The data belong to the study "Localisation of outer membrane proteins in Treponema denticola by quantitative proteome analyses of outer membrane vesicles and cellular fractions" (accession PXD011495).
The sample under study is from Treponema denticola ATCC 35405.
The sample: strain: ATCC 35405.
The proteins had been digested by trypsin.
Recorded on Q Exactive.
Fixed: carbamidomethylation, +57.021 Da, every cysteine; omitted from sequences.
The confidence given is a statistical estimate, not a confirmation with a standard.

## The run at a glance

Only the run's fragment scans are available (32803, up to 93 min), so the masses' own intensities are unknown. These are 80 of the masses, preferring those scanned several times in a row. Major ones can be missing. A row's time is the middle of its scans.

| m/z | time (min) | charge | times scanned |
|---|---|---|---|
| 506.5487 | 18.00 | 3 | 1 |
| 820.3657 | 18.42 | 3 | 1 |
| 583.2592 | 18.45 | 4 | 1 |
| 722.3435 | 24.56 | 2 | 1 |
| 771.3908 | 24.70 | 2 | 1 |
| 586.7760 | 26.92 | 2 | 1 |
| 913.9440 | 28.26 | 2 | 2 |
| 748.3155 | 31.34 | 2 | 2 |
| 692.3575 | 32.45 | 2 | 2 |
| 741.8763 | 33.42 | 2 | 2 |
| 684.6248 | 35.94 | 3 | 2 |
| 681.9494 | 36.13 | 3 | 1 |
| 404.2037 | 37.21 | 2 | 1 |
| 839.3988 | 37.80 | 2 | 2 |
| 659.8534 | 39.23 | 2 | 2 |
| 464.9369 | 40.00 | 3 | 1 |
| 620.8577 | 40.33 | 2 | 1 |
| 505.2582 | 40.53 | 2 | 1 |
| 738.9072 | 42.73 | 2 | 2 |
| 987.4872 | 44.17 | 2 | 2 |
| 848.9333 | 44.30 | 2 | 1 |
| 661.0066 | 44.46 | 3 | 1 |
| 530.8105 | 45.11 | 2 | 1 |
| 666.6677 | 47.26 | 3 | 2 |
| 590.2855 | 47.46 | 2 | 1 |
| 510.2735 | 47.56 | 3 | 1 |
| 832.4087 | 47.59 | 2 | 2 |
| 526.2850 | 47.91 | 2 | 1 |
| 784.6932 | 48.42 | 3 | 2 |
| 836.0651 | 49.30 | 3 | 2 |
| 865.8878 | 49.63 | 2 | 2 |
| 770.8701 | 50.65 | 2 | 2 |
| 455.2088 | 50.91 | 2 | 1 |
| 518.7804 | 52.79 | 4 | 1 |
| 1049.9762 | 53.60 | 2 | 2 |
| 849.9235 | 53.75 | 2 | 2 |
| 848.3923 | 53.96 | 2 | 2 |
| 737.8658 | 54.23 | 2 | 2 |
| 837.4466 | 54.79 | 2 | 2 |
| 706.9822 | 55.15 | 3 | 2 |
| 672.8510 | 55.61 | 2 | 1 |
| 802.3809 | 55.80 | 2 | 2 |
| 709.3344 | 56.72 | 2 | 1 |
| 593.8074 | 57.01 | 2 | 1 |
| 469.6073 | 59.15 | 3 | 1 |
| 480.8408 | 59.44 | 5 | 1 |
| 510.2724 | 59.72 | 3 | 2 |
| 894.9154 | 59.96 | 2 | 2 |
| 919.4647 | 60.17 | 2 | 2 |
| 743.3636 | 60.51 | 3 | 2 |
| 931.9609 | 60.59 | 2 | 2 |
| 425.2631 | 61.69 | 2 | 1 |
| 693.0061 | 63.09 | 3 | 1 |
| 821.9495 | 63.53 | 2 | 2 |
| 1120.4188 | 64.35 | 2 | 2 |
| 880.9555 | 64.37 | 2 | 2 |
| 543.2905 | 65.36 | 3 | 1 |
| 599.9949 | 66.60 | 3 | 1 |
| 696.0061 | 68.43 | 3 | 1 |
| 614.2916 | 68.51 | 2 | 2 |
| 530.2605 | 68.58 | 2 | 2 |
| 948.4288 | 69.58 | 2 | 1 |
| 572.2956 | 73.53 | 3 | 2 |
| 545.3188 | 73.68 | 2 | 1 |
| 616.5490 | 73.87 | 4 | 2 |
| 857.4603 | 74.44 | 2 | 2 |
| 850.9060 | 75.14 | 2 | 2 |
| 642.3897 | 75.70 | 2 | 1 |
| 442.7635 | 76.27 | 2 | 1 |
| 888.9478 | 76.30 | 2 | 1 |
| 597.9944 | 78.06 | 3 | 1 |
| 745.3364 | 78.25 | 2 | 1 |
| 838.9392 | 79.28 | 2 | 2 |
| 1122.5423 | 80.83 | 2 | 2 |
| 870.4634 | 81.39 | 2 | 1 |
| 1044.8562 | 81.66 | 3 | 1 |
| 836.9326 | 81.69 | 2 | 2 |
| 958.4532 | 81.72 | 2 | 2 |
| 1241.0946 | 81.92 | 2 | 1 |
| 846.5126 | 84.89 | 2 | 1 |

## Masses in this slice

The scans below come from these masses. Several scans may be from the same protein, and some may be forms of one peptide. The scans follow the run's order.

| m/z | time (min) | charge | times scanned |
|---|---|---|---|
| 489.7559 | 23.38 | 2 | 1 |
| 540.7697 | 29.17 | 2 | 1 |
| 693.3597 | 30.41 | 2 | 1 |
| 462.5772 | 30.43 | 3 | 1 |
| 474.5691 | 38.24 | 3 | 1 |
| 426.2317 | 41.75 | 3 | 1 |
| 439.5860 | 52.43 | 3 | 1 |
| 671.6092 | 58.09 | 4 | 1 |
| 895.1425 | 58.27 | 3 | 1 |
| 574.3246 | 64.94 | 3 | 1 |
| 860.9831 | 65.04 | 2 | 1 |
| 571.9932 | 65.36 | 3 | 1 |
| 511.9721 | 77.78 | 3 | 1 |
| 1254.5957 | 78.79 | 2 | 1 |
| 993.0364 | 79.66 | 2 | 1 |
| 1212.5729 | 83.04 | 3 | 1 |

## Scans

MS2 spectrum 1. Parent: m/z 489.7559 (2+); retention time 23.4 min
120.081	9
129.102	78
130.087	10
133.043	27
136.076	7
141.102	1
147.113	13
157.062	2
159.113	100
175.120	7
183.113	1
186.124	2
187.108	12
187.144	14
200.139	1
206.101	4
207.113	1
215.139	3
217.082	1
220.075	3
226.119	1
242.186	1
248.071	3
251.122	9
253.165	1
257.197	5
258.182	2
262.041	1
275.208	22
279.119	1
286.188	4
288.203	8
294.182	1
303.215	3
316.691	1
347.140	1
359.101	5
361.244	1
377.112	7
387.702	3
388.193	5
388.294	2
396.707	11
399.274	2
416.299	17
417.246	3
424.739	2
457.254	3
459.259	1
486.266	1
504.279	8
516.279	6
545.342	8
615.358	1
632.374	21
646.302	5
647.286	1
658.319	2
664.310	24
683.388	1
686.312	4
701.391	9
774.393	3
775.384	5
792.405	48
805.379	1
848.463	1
Fragment annotation:
147.11	y1 +K
303.22	y2 +R
416.30	y3 +I
545.34	y4 +E
632.37	y5 +S
316.69	y5++
792.41	y6 +C
396.71	y6++
187.11	b2 +SV
347.14	b3 +C
129.10	y1-H2O
130.09	y1-NH3
286.19	y2-NH3
399.27	y3-NH3
774.39	y6-H2O
775.38	y6-NH3
387.70	y6-H2O++
388.19	y6-NH3++
159.11	a2
217.08	SE internal
220.08	CS-CO internal
248.07	CS internal
359.10	CSE-H2O internal
377.11	CSE internal
486.27	SEIR internal
133.04	imm C(cam)
Potential peptides:
#1 SVCSEIRK, probability 99%
From: Transcription termination/antitermination protein NusG (nusG, Q73JJ2)

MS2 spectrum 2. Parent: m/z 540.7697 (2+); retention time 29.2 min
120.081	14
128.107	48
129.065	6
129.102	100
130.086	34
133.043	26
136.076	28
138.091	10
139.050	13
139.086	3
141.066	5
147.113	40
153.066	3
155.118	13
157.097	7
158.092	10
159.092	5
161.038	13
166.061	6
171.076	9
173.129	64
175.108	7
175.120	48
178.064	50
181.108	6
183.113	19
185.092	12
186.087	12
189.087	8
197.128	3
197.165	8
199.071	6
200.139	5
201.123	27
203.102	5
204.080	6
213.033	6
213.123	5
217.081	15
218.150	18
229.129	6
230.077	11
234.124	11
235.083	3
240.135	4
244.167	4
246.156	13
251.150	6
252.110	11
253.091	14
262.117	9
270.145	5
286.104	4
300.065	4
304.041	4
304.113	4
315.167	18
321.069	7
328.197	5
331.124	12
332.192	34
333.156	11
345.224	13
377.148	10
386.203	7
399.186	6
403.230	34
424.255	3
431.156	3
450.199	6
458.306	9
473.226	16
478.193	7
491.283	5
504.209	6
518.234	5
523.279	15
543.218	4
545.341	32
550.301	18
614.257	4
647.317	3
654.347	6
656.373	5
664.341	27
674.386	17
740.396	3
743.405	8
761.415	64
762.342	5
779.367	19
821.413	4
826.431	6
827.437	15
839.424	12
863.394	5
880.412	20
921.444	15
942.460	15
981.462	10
Fragment annotation:
147.11	y1 +K
218.15	y2 +A
332.19	y3 +N
403.23	y4 +A
550.30	y5 +F
664.34	y6 +N
779.37	y7 +D
880.41	y8 +T
981.46	y9 +T
201.12	b2 +VT
863.39	b8
129.10	y1-H2O
130.09	y1-NH3
200.14	y2-H2O
315.17	y3-NH3
386.20	y4-NH3
647.32	y6-NH3
762.34	y7-NH3
183.11	b2-H2O
399.19	b4-H2O
173.13	a2
331.12	TDN internal
333.16	NFA internal
377.15	DNF internal
478.19	TDNF internal
120.08	imm F
Potential peptides:
#1 VTTDNFANAK, probability 99%
From: DNA gyrase subunit A (gyrA, Q73QZ8)
Another precursor seems to contribute: KLANYGSSIK, charge 2, m/z 540.81; its peaks: y5 491.28, y6 654.35, b8 821.41, y8 839.42

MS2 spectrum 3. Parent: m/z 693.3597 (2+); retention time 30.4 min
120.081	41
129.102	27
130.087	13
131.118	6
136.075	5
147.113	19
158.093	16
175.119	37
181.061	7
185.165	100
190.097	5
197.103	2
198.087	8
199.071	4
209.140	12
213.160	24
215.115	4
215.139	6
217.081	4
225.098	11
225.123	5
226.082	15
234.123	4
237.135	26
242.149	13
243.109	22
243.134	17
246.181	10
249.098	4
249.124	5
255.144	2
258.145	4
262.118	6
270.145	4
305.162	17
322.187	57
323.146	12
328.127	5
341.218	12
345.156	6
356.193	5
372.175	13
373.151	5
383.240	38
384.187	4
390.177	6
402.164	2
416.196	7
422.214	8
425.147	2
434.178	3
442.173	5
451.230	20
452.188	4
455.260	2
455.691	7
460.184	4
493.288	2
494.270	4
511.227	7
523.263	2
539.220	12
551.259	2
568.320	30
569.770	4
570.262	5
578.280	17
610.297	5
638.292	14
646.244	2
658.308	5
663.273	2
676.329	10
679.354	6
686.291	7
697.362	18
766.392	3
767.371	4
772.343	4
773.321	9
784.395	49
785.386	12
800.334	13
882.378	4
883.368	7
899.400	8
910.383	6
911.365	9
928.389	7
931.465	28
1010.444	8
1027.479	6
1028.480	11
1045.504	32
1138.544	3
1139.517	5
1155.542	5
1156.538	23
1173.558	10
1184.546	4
Fragment annotation:
147.11	y1 +K
246.18	y2 +V
383.24	y3 +H
568.32	y5 +GQ
697.36	y6 +E
784.40	y7 +S
931.47	y8 +F
1045.50	y9 +N
1173.56	y10 +Q
213.16	b2 +VI
341.22	b3 +Q
455.26	b4 +N
129.10	y1-H2O
130.09	y1-NH3
493.29	y4-H2O
494.27	y4-NH3
679.35	y6-H2O
767.37	y7-NH3
384.19	y7-NH3++
1028.48	y9-NH3
1156.54	y10-NH3
578.28	y10-H2O++
185.17	a2
199.07	SE-H2O internal
209.14	HV-CO internal
215.12	QN-CO internal
217.08	SE internal
234.12	NF-CO internal
237.14	HV internal
242.15	IQ internal
243.11	QN internal
262.12	NF internal
323.15	GQH internal
356.19	IQN internal
390.18	QNF internal
402.16	SEGQ internal
422.21	GQHV internal
452.19	EGQH internal
120.08	imm F
Potential peptides:
#1 VIQNFSEGQHVK, probability 99%
From: Transcription termination/antitermination protein NusG (nusG, Q73JJ2)

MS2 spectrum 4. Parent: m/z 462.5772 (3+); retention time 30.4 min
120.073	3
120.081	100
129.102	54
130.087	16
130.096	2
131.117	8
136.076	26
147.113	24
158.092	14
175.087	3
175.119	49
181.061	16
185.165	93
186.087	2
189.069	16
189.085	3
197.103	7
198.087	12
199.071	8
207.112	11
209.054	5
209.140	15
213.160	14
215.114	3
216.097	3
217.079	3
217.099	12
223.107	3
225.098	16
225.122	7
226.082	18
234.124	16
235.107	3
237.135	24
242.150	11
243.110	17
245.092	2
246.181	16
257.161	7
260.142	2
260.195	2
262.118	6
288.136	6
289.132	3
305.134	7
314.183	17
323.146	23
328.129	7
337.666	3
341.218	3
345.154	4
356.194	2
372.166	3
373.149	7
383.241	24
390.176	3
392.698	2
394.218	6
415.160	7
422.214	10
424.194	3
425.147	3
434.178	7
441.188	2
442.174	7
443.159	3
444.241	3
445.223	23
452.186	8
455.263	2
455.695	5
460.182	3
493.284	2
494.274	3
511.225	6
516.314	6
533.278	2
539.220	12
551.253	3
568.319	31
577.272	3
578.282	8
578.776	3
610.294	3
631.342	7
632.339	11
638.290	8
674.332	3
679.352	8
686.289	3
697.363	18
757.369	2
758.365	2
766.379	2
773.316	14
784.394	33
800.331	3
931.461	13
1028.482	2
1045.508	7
The same neutral mass as scan 3, in a different charge state and at about the same time. Recurring here: scan 3's y1, y2, y3, y5, y6, y7, y8 and y9.
Fragment annotation:
147.11	y1 +K
246.18	y2 +V
383.24	y3 +H
568.32	y5 +GQ
697.36	y6 +E
784.39	y7 +S
392.70	y7++
931.46	y8 +F
1045.51	y9 +N
213.16	b2 +VI
341.22	b3 +Q
455.26	b4 +N
129.10	y1-H2O
130.09	y1-NH3
493.28	y4-H2O
494.27	y4-NH3
679.35	y6-H2O
766.38	y7-H2O
1028.48	y9-NH3
578.28	y10-H2O++
578.78	y10-NH3++
185.17	a2
323.15	GQH internal
356.19	IQN internal
390.18	QNF internal
422.21	GQHV internal
452.19	EGQH internal
120.08	imm F
Potential peptides:
#1 VIQNFSEGQHVK, probability 99%
From: Transcription termination/antitermination protein NusG (nusG, Q73JJ2)

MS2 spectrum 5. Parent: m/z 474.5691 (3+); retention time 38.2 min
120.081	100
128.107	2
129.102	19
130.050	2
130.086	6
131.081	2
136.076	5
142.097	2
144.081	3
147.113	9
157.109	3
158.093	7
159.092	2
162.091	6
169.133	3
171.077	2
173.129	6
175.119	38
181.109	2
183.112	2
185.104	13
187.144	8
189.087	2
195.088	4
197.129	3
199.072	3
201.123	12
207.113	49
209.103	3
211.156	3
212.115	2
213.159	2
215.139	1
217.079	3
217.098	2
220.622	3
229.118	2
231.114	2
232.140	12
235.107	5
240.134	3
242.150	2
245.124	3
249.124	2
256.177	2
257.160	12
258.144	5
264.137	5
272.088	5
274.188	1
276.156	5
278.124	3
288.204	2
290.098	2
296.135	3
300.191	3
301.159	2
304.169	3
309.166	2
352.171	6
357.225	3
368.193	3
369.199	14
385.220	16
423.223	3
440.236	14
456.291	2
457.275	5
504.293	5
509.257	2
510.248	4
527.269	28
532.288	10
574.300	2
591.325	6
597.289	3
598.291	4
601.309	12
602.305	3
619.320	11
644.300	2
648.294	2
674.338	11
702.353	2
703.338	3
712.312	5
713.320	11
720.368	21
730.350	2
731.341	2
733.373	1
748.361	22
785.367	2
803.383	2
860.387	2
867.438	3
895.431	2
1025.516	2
Fragment annotation:
175.12	y1 +R
232.14	y2 +G
369.20	y3 +H
185.10	y3++
440.24	y4 +A
220.62	y4++
527.27	y5 +S
264.14	y5++
674.34	y6 +F
803.38	y7 +E
256.18	b2 +RV
385.22	b3 +E
532.29	b4 +F
619.32	b5 +S
748.36	b6 +E
895.43	b7 +F
157.11	y1-H2O
158.09	y1-NH3
352.17	y3-NH3
509.26	y5-H2O
785.37	y7-H2O
120.08	b2-NH3++
368.19	b3-NH3
601.31	b5-H2O
301.16	b5-H2O++
730.35	b6-H2O
731.34	b6-NH3
357.23	a3
504.29	a4
591.33	a5
720.37	a6
867.44	a7
181.11	AH-CO internal
195.09	HG internal
201.12	VE-CO internal
207.11	FS-CO internal
209.10	AH internal
217.10	FS-H2O internal
229.12	VE internal
235.11	FS internal
278.12	SAH-H2O internal
296.14	SAH internal
Potential peptides:
#1 RVEFSEFSAHGR, probability 99%
From: DNA gyrase subunit A (gyrA, Q73QZ8)

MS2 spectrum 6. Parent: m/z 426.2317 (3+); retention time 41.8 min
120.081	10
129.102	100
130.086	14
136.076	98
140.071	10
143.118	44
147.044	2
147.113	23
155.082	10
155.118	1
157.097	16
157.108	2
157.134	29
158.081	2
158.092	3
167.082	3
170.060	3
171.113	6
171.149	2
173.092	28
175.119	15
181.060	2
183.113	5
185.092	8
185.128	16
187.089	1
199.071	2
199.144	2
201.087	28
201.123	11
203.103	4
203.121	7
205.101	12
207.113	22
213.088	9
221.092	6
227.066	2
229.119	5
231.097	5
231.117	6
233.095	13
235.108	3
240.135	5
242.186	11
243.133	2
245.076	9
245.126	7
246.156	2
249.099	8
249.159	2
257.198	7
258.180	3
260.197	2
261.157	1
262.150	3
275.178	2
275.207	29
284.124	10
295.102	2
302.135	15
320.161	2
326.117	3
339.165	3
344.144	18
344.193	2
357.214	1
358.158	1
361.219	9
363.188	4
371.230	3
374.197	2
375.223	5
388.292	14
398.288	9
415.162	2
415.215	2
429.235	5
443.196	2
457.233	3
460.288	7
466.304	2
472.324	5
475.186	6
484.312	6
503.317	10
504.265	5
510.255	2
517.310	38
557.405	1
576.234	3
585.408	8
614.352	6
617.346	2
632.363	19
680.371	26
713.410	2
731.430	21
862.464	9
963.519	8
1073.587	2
Fragment annotation:
147.11	y1 +K
275.21	y2 +K
388.29	y3 +I
503.32	y4 +D
632.36	y5 +E
731.43	y6 +V
862.46	y7 +M
963.52	y8 +T
185.13	b2 +IA
415.22	b4 +ET
129.10	y1-H2O
130.09	y1-NH3
257.20	y2-H2O
258.18	y2-NH3
614.35	y5-H2O
357.21	y6-H2O++
157.13	a2
284.12	AET-H2O internal
302.14	AET internal
344.14	VED internal
358.16	EDI internal
475.19	MVED internal
Potential peptides:
#1 IAETMVEDIKK, probability 99%
From: DNA gyrase subunit A (gyrA, Q73QZ8)

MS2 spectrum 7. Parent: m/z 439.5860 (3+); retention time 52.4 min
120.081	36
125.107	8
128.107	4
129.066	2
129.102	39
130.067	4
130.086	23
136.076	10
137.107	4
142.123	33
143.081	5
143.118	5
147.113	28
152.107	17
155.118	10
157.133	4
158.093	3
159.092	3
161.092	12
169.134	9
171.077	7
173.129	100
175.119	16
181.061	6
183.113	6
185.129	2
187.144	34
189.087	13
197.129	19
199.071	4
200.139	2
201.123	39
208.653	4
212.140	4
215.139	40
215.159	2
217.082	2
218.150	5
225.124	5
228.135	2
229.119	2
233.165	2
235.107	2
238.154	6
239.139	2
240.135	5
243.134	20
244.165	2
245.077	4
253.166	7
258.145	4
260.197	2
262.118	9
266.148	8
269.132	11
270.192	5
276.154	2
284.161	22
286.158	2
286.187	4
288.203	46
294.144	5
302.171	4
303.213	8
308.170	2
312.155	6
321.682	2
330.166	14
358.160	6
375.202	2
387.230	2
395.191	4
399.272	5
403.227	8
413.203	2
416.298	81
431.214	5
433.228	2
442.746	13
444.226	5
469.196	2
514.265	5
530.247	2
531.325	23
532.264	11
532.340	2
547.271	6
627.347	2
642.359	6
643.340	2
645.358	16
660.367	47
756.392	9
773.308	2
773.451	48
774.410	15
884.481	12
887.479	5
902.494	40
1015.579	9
Fragment annotation:
147.11	y1 +K
303.21	y2 +R
416.30	y3 +L
208.65	y3++
531.33	y4 +D
660.37	y5 +E
773.45	y6 +I
387.23	y6++
902.49	y7 +E
1015.58	y8 +L
215.14	b2 +LT
302.17	b3 +S
129.10	y1-H2O
130.09	y1-NH3
286.19	y2-NH3
399.27	y3-NH3
200.14	y3-NH3++
642.36	y5-H2O
643.34	y5-NH3
321.68	y5-H2O++
884.48	y7-H2O
442.75	y7-H2O++
197.13	b2-H2O
284.16	b3-H2O
187.14	a2
161.09	TS-CO internal
171.08	TS-H2O internal
173.13	SL-CO internal
183.11	SL-H2O internal
189.09	TS internal
201.12	SL internal
217.08	ED-CO internal
225.12	LE-H2O internal
229.12	DL internal
243.13	LE internal
245.08	ED internal
270.19	LR internal
312.16	SLE-H2O internal
330.17	SLE internal
358.16	IED internal
431.21	TSLE internal
514.27	EDLR internal
Potential peptides:
#1 LTSLEIEDLRK, probability 99%
From: DNA gyrase subunit A (gyrA, Q73QZ8)

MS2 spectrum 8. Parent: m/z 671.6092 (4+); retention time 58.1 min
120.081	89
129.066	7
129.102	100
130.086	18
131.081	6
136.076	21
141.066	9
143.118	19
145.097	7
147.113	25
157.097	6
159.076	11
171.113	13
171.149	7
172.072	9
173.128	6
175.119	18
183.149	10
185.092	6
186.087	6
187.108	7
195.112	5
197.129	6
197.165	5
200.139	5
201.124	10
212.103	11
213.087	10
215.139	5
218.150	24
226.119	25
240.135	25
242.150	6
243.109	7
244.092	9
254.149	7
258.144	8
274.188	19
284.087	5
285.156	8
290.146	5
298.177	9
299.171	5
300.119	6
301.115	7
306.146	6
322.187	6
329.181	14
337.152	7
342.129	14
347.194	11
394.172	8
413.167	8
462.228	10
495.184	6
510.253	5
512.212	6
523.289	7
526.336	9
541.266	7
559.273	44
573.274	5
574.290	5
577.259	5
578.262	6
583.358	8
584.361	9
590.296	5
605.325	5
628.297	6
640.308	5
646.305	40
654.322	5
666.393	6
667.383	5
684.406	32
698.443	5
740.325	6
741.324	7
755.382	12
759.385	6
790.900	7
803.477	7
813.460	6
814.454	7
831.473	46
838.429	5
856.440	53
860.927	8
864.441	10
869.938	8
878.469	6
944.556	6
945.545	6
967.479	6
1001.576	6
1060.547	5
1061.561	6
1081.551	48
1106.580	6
Fragment annotation:
147.11	y1 +K
218.15	y2 +A
347.19	y3 +E
559.27	y5 +PD
646.31	y6 +S
759.39	y7 +I
856.44	y8 +P
1081.55	y10 +PQ
605.33	y11++ +K
755.38	y14++ +GNE
790.90	y15++ +A
869.94	y17++ +GT
526.34	b5
684.41	b7 +TG
831.47	b8 +F
944.56	b9 +L
1001.58	b10 +G
129.10	y1-H2O
130.09	y1-NH3
200.14	y2-H2O
201.12	y2-NH3
329.18	y3-H2O
541.27	y5-H2O
628.30	y6-H2O
838.43	y8-H2O
967.48	y9-NH3
860.93	y17-H2O++
666.39	b7-H2O
667.38	b7-NH3
813.46	b8-H2O
814.45	b8-NH3
803.48	a8
129.07	AG internal
131.08	TG-CO internal
141.07	TG-H2O internal
143.12	LG-CO internal
157.10	GV internal
159.08	TG internal
171.11	LG internal
172.07	GN internal
185.09	SP internal
186.09	QG internal
213.09	PD internal
226.12	PQ internal
240.14	EK-H2O internal
242.15	IQ internal
243.11	AGN internal
244.09	NE internal
258.14	EK internal
285.16	QGV internal
298.18	PIS internal
299.17	IQG internal
300.12	SPD internal
301.12	GNE internal
306.15	TGF internal
342.13	PDE internal
413.17	PDEA internal
510.25	PISPD internal
523.29	PQPIS internal
120.08	imm F
Potential peptides:
#1 KIQGVTGFLGTAGNEKPQPISPDEAK via the M+1 peak, probability 99%
From: Transcription termination/antitermination protein NusG (nusG, Q73JJ2)

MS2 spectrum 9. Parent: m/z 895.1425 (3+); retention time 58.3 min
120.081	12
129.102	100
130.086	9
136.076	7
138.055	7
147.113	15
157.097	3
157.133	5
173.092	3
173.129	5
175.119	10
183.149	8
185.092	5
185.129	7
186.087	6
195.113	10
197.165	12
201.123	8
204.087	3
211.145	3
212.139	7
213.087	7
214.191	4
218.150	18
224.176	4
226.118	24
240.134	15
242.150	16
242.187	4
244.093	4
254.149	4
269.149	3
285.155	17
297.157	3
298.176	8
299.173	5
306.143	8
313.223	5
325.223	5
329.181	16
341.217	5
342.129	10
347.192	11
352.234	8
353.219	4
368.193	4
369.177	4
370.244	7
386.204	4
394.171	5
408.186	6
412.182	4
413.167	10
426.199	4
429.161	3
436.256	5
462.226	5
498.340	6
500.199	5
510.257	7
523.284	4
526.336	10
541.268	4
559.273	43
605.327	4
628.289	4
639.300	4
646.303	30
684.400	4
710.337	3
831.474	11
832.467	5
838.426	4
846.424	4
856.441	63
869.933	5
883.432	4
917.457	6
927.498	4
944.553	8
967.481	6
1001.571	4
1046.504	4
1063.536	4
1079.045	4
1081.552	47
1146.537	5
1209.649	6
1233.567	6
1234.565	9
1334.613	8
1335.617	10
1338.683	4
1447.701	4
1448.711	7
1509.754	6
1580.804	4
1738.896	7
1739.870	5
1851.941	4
Fragment annotation:
147.11	y1 +K
218.15	y2 +A
347.19	y3 +E
559.27	y5 +PD
646.30	y6 +S
856.44	y8 +PI
1081.55	y10 +PQ
1209.65	y11 +K
605.33	y11++
1338.68	y12 +E
1509.75	y14 +GN
1580.80	y15 +A
869.93	y17++ +GT
1851.94	y18 +L
1079.05	y21++ +TGF
242.19	b2 +KI
370.24	b3 +Q
526.34	b5 +GV
684.40	b7 +TG
831.47	b8 +F
944.55	b9 +L
1001.57	b10 +G
129.10	y1-H2O
130.09	y1-NH3
201.12	y2-NH3
329.18	y3-H2O
541.27	y5-H2O
628.29	y6-H2O
838.43	y8-H2O
967.48	y9-NH3
1063.54	y10-H2O
224.18	b2-H2O
352.23	b3-H2O
353.22	b3-NH3
214.19	a2
498.34	a5
157.10	GV internal
173.09	TA internal
183.15	PI-CO internal
185.09	SP internal
186.09	QG internal
211.15	PI internal
213.09	PD internal
226.12	PQ internal
242.15	IQ internal
244.09	NE internal
285.16	QGV internal
298.18	PIS internal
299.17	IQG internal
306.14	TGF internal
342.13	PDE internal
386.20	QGVT internal
413.17	PDEA internal
429.16	SPDE internal
436.26	PQPI internal
510.26	PISPD internal
523.28	PQPIS internal
639.30	PISPDE internal
120.08	imm F
Potential peptides:
#1 KIQGVTGFLGTAGNEKPQPISPDEAK via the M+1 peak, probability 99%
From: Transcription termination/antitermination protein NusG (nusG, Q73JJ2)

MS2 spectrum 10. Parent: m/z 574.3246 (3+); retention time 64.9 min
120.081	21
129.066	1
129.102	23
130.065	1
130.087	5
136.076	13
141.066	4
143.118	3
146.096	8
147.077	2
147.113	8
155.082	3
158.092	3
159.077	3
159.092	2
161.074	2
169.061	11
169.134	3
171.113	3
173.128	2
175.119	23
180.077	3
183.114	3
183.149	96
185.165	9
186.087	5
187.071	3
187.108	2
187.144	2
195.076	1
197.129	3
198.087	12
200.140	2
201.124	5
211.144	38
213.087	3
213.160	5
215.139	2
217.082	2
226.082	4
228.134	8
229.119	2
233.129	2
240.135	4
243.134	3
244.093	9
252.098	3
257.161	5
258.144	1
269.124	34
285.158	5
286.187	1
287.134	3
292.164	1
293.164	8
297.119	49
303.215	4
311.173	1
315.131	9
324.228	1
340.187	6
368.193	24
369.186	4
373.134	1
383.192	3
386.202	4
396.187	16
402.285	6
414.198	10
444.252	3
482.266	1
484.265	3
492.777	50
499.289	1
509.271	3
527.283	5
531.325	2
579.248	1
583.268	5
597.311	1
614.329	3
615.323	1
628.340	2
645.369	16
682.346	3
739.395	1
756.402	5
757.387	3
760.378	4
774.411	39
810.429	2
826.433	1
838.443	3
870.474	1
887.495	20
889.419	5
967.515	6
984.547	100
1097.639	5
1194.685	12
Fragment annotation:
175.12	y1 +R
303.22	y2 +K
402.29	y3 +V
531.33	y4 +E
645.37	y5 +N
774.41	y6 +E
887.50	y7 +I
444.25	y7++
984.55	y8 +P
492.78	y8++
1097.64	y9 +I
1194.69	y10 +P
187.07	b2 +EG
244.09	b3 +G
315.13	b4 +A
414.20	b5 +V
527.28	b6 +I
158.09	y1-NH3
286.19	y2-NH3
257.16	y4-H2O++
628.34	y5-NH3
756.40	y6-H2O
757.39	y6-NH3
870.47	y7-NH3
967.52	y8-NH3
484.27	y8-NH3++
169.06	b2-H2O
226.08	b3-H2O
297.12	b4-H2O
396.19	b5-H2O
509.27	b6-H2O
159.08	a2
287.13	a4
386.20	a5
499.29	a6
129.07	GA internal
143.12	AV-CO internal
171.11	AV internal
183.15	IP-CO internal
185.17	VI-CO internal
186.09	GGA internal
201.12	EV-CO internal
211.14	IP internal
213.16	VI internal
215.14	IE-CO internal
228.13	GAV internal
229.12	EV internal
243.13	IE internal
285.16	GGAV internal
324.23	IPI internal
340.19	PIE internal
373.13	ENE internal
682.35	PIENEV internal
Potential peptides:
#1 EGGAVIPIPIENEVKR, probability 99%
From: DNA gyrase subunit A (gyrA, Q73QZ8)
Another precursor seems to contribute: GSIEYQFFR, charge 2, m/z 573.78; its peaks: b3 258.14, y4 597.31, y5 760.38, y6 889.42

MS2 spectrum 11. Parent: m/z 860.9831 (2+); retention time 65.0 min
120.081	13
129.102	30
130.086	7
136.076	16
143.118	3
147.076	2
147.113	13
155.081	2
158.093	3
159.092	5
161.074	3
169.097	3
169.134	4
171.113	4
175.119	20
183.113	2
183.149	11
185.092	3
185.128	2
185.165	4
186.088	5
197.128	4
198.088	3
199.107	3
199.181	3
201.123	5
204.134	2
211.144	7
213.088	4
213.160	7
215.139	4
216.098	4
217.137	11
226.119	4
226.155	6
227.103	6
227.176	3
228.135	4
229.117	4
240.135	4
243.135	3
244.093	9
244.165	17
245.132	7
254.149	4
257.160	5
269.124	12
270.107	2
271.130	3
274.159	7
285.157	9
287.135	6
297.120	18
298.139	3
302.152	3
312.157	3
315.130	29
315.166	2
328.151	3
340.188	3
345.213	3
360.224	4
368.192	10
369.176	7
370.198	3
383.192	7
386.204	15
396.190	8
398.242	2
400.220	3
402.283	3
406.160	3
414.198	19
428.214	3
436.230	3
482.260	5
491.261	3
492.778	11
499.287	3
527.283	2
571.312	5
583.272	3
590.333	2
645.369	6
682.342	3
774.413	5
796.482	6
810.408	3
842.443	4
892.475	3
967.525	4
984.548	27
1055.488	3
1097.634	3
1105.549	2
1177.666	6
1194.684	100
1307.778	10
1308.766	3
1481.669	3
Same neutral mass as scan 10, at another charge and at about the same time. Recurring here: scan 10's y1, y3, y5, y6, y8, y8++, y9 and y10.
Fragment annotation:
175.12	y1 +R
402.28	y3 +VK
645.37	y5 +NE
774.41	y6 +E
984.55	y8 +PI
492.78	y8++
1097.63	y9 +I
1194.68	y10 +P
1307.78	y11 +I
244.09	b3 +EGG
315.13	b4 +A
414.20	b5 +V
527.28	b6 +I
158.09	y1-NH3
967.53	y8-NH3
1177.67	y10-NH3
297.12	b4-H2O
396.19	b5-H2O
216.10	a3
287.14	a4
386.20	a5
499.29	a6
143.12	AV-CO internal
171.11	AV internal
183.15	IP-CO internal
185.17	VI-CO internal
186.09	GGA internal
201.12	EV-CO internal
211.14	IP internal
213.16	VI internal
215.14	IE-CO internal
228.14	GAV internal
229.12	EV internal
243.14	IE internal
285.16	GGAV internal
340.19	PIE internal
583.27	PIENE internal
682.34	PIENEV internal
Potential peptides:
#1 EGGAVIPIPIENEVKR, probability 99%
From: DNA gyrase subunit A (gyrA, Q73QZ8)

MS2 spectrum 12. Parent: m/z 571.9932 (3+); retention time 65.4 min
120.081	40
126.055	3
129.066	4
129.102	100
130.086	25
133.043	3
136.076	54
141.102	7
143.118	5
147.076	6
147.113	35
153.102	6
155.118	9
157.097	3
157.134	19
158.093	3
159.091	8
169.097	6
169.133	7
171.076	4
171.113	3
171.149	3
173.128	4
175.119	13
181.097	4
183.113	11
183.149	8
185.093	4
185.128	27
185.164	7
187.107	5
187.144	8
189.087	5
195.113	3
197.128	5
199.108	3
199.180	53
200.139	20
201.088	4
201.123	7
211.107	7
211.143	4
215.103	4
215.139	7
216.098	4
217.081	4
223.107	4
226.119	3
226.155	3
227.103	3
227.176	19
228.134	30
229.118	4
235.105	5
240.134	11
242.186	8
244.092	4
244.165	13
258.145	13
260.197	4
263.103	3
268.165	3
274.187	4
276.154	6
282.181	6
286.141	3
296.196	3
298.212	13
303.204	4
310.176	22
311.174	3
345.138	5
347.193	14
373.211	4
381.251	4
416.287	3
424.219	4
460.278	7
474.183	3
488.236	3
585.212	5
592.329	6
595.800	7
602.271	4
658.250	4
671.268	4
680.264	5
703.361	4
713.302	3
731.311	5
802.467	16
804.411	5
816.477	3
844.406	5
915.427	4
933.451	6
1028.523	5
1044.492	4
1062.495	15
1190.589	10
Fragment annotation:
147.11	y1 +K
276.15	y2 +E
347.19	y3 +A
460.28	y4 +I
703.36	y6 +NE
804.41	y7 +T
933.45	y8 +E
1062.50	y9 +E
1190.59	y10 +K
595.80	y10++
227.18	b2 +IL
298.21	b3 +A
129.10	y1-H2O
130.09	y1-NH3
258.15	y2-H2O
1044.49	y9-H2O
199.18	a2
345.14	ETN internal
474.18	EETN internal
488.24	KEET internal
Potential peptides:
#1 ILALIKEETNEIAEK, probability 99%
From: DNA gyrase subunit A (gyrA, Q73QZ8)

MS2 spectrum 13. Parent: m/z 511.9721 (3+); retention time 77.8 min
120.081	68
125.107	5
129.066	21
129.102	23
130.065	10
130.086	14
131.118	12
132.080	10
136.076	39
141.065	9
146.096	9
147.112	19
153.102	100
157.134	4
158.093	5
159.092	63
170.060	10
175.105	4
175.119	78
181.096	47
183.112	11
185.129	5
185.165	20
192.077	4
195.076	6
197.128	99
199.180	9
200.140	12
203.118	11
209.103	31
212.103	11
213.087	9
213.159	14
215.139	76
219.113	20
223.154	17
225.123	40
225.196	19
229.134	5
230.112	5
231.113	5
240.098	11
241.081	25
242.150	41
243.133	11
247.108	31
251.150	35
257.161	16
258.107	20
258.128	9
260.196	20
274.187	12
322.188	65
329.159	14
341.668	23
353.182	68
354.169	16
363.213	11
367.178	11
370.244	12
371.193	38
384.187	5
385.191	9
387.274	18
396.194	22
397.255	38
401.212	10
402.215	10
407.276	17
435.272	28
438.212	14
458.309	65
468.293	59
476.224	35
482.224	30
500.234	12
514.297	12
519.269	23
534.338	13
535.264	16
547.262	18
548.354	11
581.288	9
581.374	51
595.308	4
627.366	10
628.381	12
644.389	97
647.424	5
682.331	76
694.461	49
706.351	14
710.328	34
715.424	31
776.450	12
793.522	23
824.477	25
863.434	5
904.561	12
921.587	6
Fragment annotation:
147.11	y1 +K
260.20	y2 +L
397.26	y3 +H
468.29	y4 +A
581.37	y5 +I
694.46	y6 +L
793.52	y7 +V
921.59	y8 +Q
243.13	b2 +EL
371.19	b3 +Q
500.23	b4 +E
129.10	y1-H2O
130.09	y1-NH3
904.56	y8-NH3
225.12	b2-H2O
353.18	b3-H2O
354.17	b3-NH3
482.22	b4-H2O
595.31	b5-H2O
215.14	a2
322.19	IAH internal
435.27	LIAH internal
Potential peptides:
#1 ELQELQVLIAHLK, probability 99%
From: DNA gyrase subunit A (gyrA, Q73QZ8)

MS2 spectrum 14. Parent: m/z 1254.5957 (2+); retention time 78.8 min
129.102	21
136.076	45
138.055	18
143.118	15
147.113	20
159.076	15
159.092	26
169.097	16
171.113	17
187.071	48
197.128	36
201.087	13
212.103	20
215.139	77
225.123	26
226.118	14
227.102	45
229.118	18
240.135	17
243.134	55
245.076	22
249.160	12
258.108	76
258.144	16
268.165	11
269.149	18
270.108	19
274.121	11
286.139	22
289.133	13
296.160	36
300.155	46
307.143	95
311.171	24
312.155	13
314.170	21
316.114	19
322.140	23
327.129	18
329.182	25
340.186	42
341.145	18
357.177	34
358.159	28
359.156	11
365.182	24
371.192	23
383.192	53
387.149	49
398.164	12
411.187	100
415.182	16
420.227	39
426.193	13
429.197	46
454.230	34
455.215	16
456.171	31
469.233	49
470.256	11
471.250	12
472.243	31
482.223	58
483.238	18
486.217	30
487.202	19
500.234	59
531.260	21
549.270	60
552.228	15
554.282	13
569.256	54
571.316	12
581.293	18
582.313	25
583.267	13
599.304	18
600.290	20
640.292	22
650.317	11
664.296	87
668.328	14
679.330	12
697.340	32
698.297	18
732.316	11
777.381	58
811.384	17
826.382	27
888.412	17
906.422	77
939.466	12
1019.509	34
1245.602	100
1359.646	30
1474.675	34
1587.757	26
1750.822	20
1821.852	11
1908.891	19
Fragment annotation:
147.11	y1 +K
307.14	y2 +C
420.23	y3 +L
549.27	y4 +E
664.30	y5 +D
777.38	y6 +I
906.42	y7 +E
1019.51	y8 +I
1245.60	y10 +PE
1474.68	y12 +DN
1587.76	y13 +I
1750.82	y14 +Y
1821.85	y15 +A
1908.89	y16 +S
243.13	b2 +EI
314.17	b3 +A
429.20	b4 +D
500.23	b5 +A
599.30	b6 +V
1359.65	b13
129.10	y1-H2O
289.13	y2-H2O
531.26	y4-H2O
888.41	y7-H2O
225.12	b2-H2O
296.16	b3-H2O
411.19	b4-H2O
482.22	b5-H2O
581.29	b6-H2O
668.33	b7-H2O
215.14	a2
472.24	a5
143.12	AV-CO internal
159.08	SA internal
171.11	AV internal
187.07	AD internal
212.10	NP internal
227.10	PE internal
229.12	ID internal
240.14	AVS-H2O internal
245.08	DE internal
258.11	ADA internal
258.14	AVS internal
274.12	LC internal
286.14	DAV internal
300.16	IAD internal
322.14	SAY internal
327.13	DNP internal
329.18	AVSA internal
340.19	PEI internal
341.15	NPE internal
357.18	ADAV internal
358.16	EID internal
371.19	IADA internal
454.23	NPEI internal
456.17	DNPE internal
469.23	PEIE internal
487.20	EIDE internal
582.31	PEIEI internal
697.34	PEIEID internal
136.08	imm Y
Potential peptides:
#1 EIADAVSAYIDNPEIEIDELCK via the M+1 peak, probability 99%
From: DNA gyrase subunit A (gyrA, Q73QZ8)

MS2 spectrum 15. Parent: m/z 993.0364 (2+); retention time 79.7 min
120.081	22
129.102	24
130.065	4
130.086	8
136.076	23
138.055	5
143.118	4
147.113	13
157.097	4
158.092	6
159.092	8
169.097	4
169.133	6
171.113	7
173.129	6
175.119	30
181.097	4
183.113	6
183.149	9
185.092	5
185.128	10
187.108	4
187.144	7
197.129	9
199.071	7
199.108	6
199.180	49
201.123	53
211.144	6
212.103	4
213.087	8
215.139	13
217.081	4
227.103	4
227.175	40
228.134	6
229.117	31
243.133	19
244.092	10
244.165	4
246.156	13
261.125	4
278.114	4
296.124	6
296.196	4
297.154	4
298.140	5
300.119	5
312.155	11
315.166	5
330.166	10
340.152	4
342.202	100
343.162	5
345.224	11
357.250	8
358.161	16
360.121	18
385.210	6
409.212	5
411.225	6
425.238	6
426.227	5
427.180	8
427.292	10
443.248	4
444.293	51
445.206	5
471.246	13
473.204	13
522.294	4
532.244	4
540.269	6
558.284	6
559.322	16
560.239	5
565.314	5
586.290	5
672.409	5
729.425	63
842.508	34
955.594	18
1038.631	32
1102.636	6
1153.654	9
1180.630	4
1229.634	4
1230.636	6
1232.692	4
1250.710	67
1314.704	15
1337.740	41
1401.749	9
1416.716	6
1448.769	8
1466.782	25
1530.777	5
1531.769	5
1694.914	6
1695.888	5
Fragment annotation:
175.12	y1 +R
246.16	y2 +A
345.22	y3 +V
444.29	y4 +V
559.32	y5 +D
672.41	y6 +L
729.43	y7 +G
842.51	y8 +I
955.59	y9 +L
1102.64	y10 +M[Oxidation]
1314.70	y12 +PD
1401.75	y13 +S
1530.78	y14 +E
227.18	b2 +IL
342.20	b3 +D
158.09	y1-NH3
1038.63	y10-CH4SO
1153.65	y11-CH4SO
1250.71	y12-CH4SO
1337.74	y13-CH4SO
1466.78	y14-CH4SO
199.18	a2
300.12	SPD internal
312.16	IES-H2O internal
330.17	IES internal
340.15	DIE-H2O internal
358.16	DIE internal
360.12	PDM[Oxidation] internal
385.21	GLDV internal
471.25	LDIE internal
473.20	PDM[Oxidation]L internal
586.29	PDM[Oxidation]LI internal
1531.77	y14 M+1
Potential peptides:
#1 ILDIESPDM[Oxidation]LIGLDVVAR, probability 99%
From: DNA gyrase subunit A (gyrA, Q73QZ8)

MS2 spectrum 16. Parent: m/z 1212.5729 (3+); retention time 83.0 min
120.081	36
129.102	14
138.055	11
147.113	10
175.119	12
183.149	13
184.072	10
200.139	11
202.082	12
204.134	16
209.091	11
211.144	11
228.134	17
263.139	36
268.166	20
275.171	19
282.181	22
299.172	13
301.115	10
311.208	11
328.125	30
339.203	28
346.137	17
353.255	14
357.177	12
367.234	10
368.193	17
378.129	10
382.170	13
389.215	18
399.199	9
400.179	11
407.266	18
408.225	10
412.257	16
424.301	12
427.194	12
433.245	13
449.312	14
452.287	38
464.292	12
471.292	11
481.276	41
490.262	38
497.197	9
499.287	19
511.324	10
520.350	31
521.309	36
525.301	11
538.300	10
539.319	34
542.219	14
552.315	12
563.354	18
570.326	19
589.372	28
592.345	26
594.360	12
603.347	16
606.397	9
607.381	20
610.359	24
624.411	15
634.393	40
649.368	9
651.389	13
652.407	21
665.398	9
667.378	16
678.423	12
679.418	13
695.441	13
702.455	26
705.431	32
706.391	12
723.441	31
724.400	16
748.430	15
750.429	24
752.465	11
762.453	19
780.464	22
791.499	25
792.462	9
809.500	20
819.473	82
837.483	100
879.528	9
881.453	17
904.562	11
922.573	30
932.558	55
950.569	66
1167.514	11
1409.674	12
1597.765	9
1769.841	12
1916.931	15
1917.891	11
Fragment annotation:
147.11	y1 +K
204.13	y2 +G
275.17	y3 +A
389.22	y4 +N
490.26	y5 +T
603.35	y6 +I
881.45	y8 +MF
1409.67	y12
1597.77	y14 +ST
1769.84	y16 +TA
1916.93	y17 +F
346.14	b4
129.10	y1-H2O
328.13	b4-H2O
427.19	b5-H2O
542.22	b6-NH3
120.08	imm F
Potential peptides:
#1 GSNSVNLAEDDFLDQIFTASTHDYIMFITNAGK via the M+1 peak, probability 85%
#2 none of these, probability 15%
From: DNA gyrase subunit A (gyrA, Q73QZ8)

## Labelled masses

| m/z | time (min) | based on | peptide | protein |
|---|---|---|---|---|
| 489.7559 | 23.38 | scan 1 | SVCSEIRK | nusG |
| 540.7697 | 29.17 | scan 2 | VTTDNFANAK | gyrA |
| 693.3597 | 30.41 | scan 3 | VIQNFSEGQHVK | nusG |
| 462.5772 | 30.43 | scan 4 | VIQNFSEGQHVK | nusG |
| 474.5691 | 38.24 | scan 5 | RVEFSEFSAHGR | gyrA |
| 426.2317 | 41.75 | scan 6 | IAETMVEDIKK | gyrA |
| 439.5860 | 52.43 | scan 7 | LTSLEIEDLRK | gyrA |
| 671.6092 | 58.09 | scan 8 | KIQGVTGFLGTAGNEKPQPISPDEAK via the M+1 peak | nusG |
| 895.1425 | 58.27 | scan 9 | KIQGVTGFLGTAGNEKPQPISPDEAK via the M+1 peak | nusG |
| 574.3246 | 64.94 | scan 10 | EGGAVIPIPIENEVKR | gyrA |
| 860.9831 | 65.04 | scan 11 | EGGAVIPIPIENEVKR | gyrA |
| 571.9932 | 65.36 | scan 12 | ILALIKEETNEIAEK | gyrA |
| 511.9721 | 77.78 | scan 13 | ELQELQVLIAHLK | gyrA |
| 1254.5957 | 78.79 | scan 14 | EIADAVSAYIDNPEIEIDELCK via the M+1 peak | gyrA |
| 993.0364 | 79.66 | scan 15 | ILDIESPDM[Oxidation]LIGLDVVAR | gyrA |
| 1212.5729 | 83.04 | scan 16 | GSNSVNLAEDDFLDQIFTASTHDYIMFITNAGK via the M+1 peak | gyrA |

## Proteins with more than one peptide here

- Scans 1, 3, 4, 8 and 9: 3 peptides of Transcription termination/antitermination protein NusG (nusG, Q73JJ2). These scans cover residues 79-111 and 128-139 of its 185 residues.
- Scans 2, 5, 6, 7, 10, 11, 12, 13, 14, 15 and 16: 10 peptides of DNA gyrase subunit A (gyrA, Q73QZ8). These scans cover residues 8-23, 134-144, 193-214, 436-459, 468-482, 537-569, 629-638, 726-737 and 795-812 of its 815 residues.